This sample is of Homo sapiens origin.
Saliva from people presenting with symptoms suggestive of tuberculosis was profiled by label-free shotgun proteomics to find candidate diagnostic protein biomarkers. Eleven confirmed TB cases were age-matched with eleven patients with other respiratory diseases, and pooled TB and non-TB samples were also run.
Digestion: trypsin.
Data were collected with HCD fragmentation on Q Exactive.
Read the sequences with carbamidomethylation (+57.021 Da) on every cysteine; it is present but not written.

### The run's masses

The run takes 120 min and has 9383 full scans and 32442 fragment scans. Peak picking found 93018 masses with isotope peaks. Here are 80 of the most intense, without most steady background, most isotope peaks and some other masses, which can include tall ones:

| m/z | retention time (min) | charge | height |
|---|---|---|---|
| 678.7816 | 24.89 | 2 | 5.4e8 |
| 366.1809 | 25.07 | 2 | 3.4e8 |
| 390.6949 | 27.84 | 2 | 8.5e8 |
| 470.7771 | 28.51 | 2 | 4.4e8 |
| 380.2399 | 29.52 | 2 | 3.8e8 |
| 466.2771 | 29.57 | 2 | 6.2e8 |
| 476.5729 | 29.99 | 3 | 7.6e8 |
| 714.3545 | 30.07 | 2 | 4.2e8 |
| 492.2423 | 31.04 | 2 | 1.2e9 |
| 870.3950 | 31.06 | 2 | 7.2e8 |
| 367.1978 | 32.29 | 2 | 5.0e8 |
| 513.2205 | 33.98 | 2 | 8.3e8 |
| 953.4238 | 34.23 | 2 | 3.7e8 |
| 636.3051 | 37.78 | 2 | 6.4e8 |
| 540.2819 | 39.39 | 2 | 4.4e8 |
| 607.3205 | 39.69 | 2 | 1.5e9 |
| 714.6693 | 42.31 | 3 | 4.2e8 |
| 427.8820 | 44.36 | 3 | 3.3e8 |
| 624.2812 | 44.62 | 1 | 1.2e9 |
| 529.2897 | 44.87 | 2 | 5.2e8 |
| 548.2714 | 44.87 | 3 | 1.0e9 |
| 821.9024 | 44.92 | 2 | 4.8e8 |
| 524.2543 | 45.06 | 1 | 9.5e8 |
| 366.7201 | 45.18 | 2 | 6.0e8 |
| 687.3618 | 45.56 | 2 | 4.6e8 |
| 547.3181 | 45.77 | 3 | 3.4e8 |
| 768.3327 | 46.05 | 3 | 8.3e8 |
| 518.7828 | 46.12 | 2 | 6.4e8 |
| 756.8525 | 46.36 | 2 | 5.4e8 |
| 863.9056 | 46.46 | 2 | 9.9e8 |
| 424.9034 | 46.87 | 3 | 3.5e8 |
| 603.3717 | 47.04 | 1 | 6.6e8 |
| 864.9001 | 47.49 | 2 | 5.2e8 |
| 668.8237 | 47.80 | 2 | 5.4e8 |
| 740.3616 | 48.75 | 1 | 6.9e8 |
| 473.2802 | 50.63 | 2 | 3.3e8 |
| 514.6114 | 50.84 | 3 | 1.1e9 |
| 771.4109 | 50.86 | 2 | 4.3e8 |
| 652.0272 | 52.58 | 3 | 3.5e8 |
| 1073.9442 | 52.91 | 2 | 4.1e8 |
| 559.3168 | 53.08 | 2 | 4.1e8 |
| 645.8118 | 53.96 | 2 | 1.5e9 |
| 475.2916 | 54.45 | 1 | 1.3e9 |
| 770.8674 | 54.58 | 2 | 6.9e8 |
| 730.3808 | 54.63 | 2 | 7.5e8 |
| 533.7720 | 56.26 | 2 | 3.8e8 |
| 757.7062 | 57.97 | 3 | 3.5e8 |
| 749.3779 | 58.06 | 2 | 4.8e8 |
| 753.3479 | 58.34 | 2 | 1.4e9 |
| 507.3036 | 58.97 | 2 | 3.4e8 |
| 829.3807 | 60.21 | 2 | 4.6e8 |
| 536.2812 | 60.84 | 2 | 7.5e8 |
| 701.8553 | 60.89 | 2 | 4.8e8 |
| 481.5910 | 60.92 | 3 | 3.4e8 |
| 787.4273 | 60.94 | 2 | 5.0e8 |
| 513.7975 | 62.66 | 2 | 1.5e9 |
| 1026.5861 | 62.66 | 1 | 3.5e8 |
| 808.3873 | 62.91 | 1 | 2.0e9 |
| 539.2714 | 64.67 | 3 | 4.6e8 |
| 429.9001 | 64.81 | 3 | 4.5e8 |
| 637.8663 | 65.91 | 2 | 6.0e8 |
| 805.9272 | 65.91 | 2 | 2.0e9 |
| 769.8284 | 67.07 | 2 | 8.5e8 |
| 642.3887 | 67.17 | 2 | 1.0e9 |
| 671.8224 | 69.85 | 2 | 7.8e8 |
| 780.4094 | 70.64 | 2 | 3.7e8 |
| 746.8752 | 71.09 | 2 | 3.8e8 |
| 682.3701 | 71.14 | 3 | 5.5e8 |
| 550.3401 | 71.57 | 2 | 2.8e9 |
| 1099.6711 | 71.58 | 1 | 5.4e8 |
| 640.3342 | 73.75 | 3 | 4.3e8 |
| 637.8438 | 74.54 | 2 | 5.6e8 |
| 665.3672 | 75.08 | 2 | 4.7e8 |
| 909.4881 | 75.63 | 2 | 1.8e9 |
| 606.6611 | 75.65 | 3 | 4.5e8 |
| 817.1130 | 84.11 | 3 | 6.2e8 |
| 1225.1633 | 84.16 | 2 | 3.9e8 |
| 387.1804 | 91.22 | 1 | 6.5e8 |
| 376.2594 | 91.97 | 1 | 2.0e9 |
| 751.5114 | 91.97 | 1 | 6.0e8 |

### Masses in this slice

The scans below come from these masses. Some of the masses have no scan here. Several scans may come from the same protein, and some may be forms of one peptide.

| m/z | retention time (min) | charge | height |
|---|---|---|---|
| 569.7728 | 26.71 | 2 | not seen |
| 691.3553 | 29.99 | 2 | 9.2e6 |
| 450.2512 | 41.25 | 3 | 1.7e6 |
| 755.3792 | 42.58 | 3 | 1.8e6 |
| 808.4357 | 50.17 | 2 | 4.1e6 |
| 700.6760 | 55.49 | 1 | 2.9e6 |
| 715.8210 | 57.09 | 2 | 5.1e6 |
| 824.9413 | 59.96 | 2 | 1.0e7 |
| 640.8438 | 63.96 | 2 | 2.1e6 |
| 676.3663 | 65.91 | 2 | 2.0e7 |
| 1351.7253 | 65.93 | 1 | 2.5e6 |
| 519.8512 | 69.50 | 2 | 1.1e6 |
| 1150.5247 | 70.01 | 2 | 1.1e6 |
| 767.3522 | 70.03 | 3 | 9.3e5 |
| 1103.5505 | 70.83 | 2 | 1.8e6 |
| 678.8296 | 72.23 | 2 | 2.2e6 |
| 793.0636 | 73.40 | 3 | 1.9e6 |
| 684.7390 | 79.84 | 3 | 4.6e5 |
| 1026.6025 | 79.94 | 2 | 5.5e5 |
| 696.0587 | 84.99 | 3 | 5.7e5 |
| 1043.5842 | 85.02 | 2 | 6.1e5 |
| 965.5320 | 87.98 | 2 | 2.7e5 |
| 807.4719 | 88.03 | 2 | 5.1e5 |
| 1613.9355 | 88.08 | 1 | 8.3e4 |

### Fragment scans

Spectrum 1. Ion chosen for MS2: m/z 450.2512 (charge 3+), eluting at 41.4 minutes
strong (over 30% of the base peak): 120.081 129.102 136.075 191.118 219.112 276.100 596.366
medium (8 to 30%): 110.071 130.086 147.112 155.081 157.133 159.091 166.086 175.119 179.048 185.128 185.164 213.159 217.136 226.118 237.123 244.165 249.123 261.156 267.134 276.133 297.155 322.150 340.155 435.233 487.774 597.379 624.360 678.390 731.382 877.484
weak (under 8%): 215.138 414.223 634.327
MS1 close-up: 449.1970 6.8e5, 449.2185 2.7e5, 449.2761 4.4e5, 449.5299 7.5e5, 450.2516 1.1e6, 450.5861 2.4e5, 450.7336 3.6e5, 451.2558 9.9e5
Likeliest peptide: AFGVPGAAPSHLPK - near certain, 99%
Annotation: 110.071 = imm H, 120.081 = imm F, 129.102 = y(1)-H2O, 130.086 = y(1)-NH3, 147.112 = y(1), 191.118 = a(2), 219.112 = b(2), 226.118 = int. PGA, 244.165 = y(2), 276.133 = b(3), 297.155 = int. PGAA, 322.150 = int. PSH, 435.233 = int. PSHL, 487.774 = y(10)++, 678.390 = y(6), 877.484 = y(9)

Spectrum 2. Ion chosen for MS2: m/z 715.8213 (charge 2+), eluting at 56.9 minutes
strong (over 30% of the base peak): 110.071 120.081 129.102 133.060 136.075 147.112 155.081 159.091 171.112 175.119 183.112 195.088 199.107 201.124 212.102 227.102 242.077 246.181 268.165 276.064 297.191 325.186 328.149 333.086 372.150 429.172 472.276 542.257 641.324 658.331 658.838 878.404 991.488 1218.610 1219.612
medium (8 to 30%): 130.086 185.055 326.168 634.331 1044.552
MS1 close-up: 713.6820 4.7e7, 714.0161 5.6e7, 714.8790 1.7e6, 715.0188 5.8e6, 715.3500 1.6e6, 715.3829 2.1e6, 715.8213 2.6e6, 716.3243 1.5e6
Likeliest peptide: DCGATWVVLGHSE - near certain, 99%
Annotation: 110.071 = imm H, 159.091 = imm W, 276.064 = b(2), 333.086 = b(3), 372.150 = y(3), 429.172 = y(4), 542.257 = y(5), 641.324 = y(6)

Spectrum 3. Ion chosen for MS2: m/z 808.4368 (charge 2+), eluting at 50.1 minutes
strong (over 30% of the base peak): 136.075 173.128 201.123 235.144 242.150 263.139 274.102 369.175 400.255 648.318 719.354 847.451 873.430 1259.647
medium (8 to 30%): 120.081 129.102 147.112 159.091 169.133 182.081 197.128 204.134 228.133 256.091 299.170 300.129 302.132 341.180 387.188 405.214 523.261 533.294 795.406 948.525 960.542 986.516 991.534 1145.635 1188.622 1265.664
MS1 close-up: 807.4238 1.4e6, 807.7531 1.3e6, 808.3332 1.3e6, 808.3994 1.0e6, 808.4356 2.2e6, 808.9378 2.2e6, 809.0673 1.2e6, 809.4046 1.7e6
Likeliest peptide: no confident match

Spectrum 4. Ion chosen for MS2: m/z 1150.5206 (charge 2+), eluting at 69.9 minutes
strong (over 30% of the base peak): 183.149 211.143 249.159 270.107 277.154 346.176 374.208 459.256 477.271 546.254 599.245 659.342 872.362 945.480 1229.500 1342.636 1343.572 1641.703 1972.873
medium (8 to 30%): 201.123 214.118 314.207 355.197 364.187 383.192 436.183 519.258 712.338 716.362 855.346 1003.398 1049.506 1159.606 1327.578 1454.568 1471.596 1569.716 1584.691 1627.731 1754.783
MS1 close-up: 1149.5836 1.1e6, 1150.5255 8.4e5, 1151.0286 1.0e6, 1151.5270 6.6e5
Likeliest peptide: GDPIYLGIQNPEMCLYCEK - near certain, 99%
Annotation: 183.149 = int. PI-CO, 211.143 = int. PI, 249.159 = int. IY-CO, 270.107 = b(3), 277.154 = int. IY, 355.197 = a(4), 374.208 = int. PIY, 383.192 = b(4), 436.183 = y(3), 546.254 = b(5), 599.245 = y(4), 659.342 = b(6), 712.338 = y(5), 716.362 = b(7), 855.346 = y(6)-NH3, 872.362 = y(6), 1003.398 = y(7), 1229.500 = y(9), 1454.568 = y(11)-NH3, 1471.596 = y(11), 1584.691 = y(12), 1641.703 = y(13), 1754.783 = y(14)

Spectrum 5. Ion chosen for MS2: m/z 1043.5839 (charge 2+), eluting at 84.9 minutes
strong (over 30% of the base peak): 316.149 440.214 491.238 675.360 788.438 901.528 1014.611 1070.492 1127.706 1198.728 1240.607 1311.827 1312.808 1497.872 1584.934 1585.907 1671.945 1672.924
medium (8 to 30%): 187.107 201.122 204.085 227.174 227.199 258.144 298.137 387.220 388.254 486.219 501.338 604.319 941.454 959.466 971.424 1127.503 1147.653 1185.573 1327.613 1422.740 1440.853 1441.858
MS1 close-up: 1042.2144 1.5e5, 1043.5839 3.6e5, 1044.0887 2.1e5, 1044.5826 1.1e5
Likeliest peptide: LSDVSSGELALIILALGVCR - near certain, 99%
Annotation: 187.107 = int. VS, 201.122 = b(2), 227.174 = int. LI, 298.137 = b(3)-H2O, 316.149 = b(3), 491.238 = y(4), 604.319 = y(5), 675.360 = y(6), 788.438 = y(7), 901.528 = y(8), 941.454 = b(10)-H2O, 959.466 = b(10), 1014.611 = y(9), 1127.706 = y(10), 1198.728 = y(11), 1311.827 = y(12), 1440.853 = y(13), 1441.858 = y(13) isotope, 1497.872 = y(14), 1584.934 = y(15), 1671.945 = y(16)

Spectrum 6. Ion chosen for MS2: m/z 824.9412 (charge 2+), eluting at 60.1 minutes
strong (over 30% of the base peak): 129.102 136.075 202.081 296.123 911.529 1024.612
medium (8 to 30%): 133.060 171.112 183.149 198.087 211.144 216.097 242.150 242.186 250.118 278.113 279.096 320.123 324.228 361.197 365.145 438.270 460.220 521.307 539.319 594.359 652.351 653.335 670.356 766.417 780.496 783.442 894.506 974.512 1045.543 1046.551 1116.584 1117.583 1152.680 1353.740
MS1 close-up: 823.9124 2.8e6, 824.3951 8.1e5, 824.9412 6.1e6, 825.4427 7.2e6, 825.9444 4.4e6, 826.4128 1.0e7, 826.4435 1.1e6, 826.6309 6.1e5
Likeliest peptide: LKPLLNTMIQSNYN - near certain, 98%
Annotation: 133.060 = y(1), 136.075 = imm Y, 242.186 = b(2), 278.113 = y(2)-H2O, 279.096 = y(2)-NH3, 296.123 = y(2), 324.228 = int. PLL, 365.145 = int. SNY, 438.270 = int. PLLN, 460.220 = int. LNTM, 539.319 = int. PLLNT, 670.356 = int. PLLNTM, 780.496 = b(7), 894.506 = b(8)-NH3, 911.529 = b(8), 1024.612 = b(9), 1152.680 = b(10), 1353.740 = b(12)

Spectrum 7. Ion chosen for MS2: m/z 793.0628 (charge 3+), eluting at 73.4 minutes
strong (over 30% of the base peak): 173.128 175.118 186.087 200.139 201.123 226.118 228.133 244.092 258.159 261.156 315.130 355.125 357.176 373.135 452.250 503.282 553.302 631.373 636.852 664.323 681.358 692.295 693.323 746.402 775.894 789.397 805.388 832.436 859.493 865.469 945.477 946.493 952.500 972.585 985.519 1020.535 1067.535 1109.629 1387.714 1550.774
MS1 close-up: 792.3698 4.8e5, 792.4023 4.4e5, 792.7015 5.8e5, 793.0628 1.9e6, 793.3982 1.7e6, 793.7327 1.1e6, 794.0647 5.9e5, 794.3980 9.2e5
Likeliest peptide: unidentified

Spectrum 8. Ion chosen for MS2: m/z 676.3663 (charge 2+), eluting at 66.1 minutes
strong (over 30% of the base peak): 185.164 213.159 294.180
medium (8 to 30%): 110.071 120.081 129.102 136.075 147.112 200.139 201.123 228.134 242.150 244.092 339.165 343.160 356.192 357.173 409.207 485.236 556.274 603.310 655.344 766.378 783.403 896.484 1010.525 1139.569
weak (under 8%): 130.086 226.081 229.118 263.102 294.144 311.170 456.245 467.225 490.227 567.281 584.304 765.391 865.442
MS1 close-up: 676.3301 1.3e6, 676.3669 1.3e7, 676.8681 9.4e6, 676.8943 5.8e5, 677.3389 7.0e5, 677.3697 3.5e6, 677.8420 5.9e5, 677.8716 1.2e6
Likeliest peptide: IVENIQVFDFK - near certain, 99%
Annotation: 120.081 = imm F, 129.102 = y(1)-H2O, 130.086 = y(1)-NH3, 147.112 = y(1), 185.164 = a(2), 200.139 = int. NI-CO, 201.123 = int. VE-CO, 213.159 = b(2), 226.081 = int. EN-H2O, 228.134 = int. NI, 229.118 = int. VE, 242.150 = int. IQ, 244.092 = int. EN, 263.102 = int. FD, 294.180 = y(2), 339.165 = int. ENI-H2O, 343.160 = int. VEN, 356.192 = int. NIQ, 357.173 = int. ENI, 409.207 = y(3), 456.245 = b(4), 485.236 = int. ENIQ, 490.227 = int. QVFD, 556.274 = y(4), 655.344 = y(5), 765.391 = y(6)-H2O, 766.378 = y(6)-NH3, 783.403 = y(6), 896.484 = y(7), 1010.525 = y(8), 1139.569 = y(9)

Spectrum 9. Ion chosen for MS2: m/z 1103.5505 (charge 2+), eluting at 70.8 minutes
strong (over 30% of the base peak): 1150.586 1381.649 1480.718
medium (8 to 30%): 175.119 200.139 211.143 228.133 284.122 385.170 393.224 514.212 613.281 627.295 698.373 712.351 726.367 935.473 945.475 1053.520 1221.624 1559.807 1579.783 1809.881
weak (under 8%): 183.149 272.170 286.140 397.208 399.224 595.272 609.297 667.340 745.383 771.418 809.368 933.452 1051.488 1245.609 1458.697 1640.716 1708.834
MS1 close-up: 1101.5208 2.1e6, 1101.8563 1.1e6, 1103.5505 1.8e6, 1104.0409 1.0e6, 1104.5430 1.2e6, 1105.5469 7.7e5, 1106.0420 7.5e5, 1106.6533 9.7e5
Likeliest peptide: no reliable match

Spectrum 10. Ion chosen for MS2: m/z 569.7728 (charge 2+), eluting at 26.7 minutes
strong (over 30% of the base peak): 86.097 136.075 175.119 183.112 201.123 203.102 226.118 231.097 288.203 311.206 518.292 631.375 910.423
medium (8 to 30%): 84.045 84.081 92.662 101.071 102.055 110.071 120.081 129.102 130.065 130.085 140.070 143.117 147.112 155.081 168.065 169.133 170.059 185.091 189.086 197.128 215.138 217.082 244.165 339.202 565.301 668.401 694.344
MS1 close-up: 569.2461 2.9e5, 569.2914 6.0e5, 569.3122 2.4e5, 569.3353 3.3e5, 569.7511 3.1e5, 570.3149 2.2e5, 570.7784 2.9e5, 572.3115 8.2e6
Likeliest peptide: EVSEENYIR - near certain, 99%
Annotation: 84.045 = imm E-H2O, 86.097 = imm L/I, 102.055 = a(1), 136.075 = imm Y, 175.119 = y(1), 201.123 = a(2), 288.203 = y(2), 565.301 = y(4), 694.344 = y(5), 910.423 = y(7)

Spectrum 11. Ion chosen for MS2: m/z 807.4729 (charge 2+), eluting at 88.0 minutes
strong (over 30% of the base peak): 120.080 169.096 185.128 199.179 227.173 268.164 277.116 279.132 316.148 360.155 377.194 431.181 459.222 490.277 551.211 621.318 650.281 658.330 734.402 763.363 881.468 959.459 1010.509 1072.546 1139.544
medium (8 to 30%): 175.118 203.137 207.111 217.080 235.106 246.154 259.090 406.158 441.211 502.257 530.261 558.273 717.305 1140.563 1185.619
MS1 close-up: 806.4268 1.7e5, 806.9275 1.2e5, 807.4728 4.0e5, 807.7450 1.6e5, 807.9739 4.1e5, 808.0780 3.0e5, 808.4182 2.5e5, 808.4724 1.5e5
Relative to scan 5, the neutral mass is about 472.22 Da lighter. Shared peaks include that scan's b(3) and b(10). Shifted by that mass: scan 5's y(6) to 203.137 (y(2) here).
Likeliest peptide: LSDVSSGELALIILAL - very likely, 90%
Annotation: 185.128 = y(2)-H2O, 203.137 = y(2), 316.148 = b(3), 959.459 = b(10), 1072.546 = b(11), 1185.619 = b(12)

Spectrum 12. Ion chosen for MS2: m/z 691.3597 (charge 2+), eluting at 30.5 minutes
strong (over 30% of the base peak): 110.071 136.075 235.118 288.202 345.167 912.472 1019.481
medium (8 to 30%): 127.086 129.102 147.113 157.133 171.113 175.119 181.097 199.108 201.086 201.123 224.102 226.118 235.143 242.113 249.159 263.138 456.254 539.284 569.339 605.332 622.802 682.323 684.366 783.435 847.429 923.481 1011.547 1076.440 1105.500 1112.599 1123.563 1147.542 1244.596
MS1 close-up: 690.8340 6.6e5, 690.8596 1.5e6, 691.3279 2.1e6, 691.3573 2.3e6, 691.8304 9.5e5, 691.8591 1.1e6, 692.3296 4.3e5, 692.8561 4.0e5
Likeliest peptide: GNPTVEVDLHTAK at M+1 - very likely, 90%
Annotation: 110.071 = imm H, 129.102 = y(1)-H2O, 147.113 = y(1), 201.123 = y(2)-NH3, 456.254 = y(4), 569.339 = y(5), 605.332 = y(11)++, 684.366 = y(6), 783.435 = y(7), 912.472 = y(8), 1011.547 = y(9), 1112.599 = y(10)
Likely co-fragmented peptide: HPQGDMIAEDIR (2+), giving 175.119 = y(1), 235.118 = b(2), 288.202 = y(2), 847.429 = y(7), 1019.481 = y(9), 1147.542 = y(10), 1244.596 = y(11)

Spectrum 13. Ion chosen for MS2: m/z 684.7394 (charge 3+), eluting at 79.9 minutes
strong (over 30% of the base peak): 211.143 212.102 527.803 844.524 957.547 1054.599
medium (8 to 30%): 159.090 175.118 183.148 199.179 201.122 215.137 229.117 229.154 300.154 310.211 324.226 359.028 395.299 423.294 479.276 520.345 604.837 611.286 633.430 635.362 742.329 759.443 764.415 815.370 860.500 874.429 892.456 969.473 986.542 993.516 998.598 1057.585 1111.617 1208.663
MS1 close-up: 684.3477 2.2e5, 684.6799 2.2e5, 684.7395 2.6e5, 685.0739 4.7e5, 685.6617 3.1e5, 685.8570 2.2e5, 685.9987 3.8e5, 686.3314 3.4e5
Likeliest peptide: LPLVPIPNPGPPTSLVVWR - near certain, 98%
Annotation: 159.090 = imm W, 175.118 = y(1), 183.148 = a(2), 201.122 = int. SL, 211.143 = b(2), 212.102 = int. PN, 310.211 = int. PLV, 324.226 = b(3), 395.299 = a(4), 423.294 = b(4), 479.276 = y(8)++, 520.345 = b(5), 527.803 = y(9)++, 604.837 = y(11)++, 633.430 = b(6), 759.443 = y(6), 844.524 = b(8), 860.500 = y(7), 957.547 = y(8), 998.598 = b(10), 1054.599 = y(9), 1111.617 = y(10), 1208.663 = y(11)

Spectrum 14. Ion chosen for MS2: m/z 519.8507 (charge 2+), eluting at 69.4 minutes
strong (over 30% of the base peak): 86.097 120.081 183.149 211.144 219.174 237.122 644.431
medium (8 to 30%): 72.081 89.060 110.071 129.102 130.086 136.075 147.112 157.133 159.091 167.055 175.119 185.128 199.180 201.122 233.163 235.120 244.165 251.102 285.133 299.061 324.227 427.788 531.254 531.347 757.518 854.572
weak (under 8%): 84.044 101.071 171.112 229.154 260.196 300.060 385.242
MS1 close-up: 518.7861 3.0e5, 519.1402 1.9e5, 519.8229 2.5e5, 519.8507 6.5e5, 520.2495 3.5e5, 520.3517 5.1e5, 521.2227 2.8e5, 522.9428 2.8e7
Likeliest peptide: LAPLISIALK - near certain, 99%
Annotation: 86.097 = imm L/I, 129.102 = y(1)-H2O, 130.086 = y(1)-NH3, 147.112 = y(1), 157.133 = a(2), 185.128 = b(2), 260.196 = y(2), 324.227 = int. PLI, 385.242 = int. ISIA, 427.788 = y(8)++, 531.347 = y(5), 644.431 = y(6), 757.518 = y(7), 854.572 = y(8)

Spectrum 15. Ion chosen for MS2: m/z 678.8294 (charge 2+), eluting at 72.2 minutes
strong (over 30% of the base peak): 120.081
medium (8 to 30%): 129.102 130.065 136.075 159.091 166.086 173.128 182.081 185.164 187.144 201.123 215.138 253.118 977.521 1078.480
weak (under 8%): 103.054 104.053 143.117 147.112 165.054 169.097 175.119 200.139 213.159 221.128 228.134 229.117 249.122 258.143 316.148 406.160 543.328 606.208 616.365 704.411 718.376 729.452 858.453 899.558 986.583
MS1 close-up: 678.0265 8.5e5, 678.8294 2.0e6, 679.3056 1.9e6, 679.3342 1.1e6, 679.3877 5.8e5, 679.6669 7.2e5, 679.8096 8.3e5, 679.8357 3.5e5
Likeliest peptide: AKFEELNMDLF - likely, 65%
Annotation: 104.053 = imm M, 120.081 = imm F, 166.086 = y(1), 200.139 = b(2), 406.160 = int. FEE, 718.376 = b(6), 1078.480 = b(9)

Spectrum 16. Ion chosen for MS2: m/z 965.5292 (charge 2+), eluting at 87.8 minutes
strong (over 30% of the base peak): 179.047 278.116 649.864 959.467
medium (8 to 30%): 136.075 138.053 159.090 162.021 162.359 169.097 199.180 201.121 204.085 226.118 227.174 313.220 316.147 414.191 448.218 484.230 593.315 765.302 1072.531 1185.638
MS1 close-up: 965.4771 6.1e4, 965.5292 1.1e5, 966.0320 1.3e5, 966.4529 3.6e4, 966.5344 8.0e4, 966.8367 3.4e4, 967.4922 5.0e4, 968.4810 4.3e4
Compared with scan 5, the neutral mass is about 156.11 Da lighter. The peaks in common include that scan's b(2), b(3) and b(10). Moved by the same mass: scan 5's y(5) to 448.218 (y(4) here).
Likeliest peptide: LSDVSSGELALIILALGVC - very likely, 90%
Annotation: 179.047 = y(1), 199.180 = int. LI-CO, 201.121 = b(2), 227.174 = int. LI, 278.116 = y(2), 316.147 = b(3), 448.218 = y(4), 484.230 = b(5)-H2O, 959.467 = b(10), 1072.531 = b(11), 1185.638 = b(12)

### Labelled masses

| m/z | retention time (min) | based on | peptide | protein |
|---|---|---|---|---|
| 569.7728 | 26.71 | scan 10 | EVSEENYIR | TCN1 |
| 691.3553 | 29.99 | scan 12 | GNPTVEVDLHTAK at M+1 | ENO3 |
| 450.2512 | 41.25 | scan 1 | AFGVPGAAPSHLPK | ASPRV1 |
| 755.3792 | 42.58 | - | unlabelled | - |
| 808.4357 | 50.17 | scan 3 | unlabelled | - |
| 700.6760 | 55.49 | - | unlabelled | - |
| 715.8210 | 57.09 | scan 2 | DCGATWVVLGHSE | TPI1 |
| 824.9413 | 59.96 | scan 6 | LKPLLNTMIQSNYN | TCN1 |
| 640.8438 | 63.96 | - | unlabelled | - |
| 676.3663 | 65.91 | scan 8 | IVENIQVFDFK | AKR1B10 (or a close relative) |
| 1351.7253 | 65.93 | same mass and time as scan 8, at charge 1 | IVENIQVFDFK | AKR1B10 (or a close relative) |
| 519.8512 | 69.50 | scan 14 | LAPLISIALK | PGM1 |
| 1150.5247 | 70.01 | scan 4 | GDPIYLGIQNPEMCLYCEK | IL36G |
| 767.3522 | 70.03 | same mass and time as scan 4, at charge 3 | GDPIYLGIQNPEMCLYCEK | IL36G |
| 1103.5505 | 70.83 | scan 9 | unlabelled | - |
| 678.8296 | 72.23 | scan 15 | AKFEELNMDLF (uncertain) | HSPA5, if the peptide is right |
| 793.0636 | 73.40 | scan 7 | unlabelled | - |
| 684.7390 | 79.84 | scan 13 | LPLVPIPNPGPPTSLVVWR | VSIG10L |
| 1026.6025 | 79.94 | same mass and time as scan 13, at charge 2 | LPLVPIPNPGPPTSLVVWR | VSIG10L |
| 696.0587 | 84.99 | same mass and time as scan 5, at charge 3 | LSDVSSGELALIILALGVCR | TCN1 |
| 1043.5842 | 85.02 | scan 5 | LSDVSSGELALIILALGVCR | TCN1 |
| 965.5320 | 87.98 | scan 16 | LSDVSSGELALIILALGVC | TCN1 |
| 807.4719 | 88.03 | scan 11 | LSDVSSGELALIILAL | TCN1 |
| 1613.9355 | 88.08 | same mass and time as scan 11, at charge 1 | LSDVSSGELALIILAL | TCN1 |

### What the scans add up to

- Scans 5, 6, 10, 11 and 16: 5 peptides of Transcobalamin-1 (TCN1, P20061). These scans cover residues 27-49 and 87-106 of its 433 residues.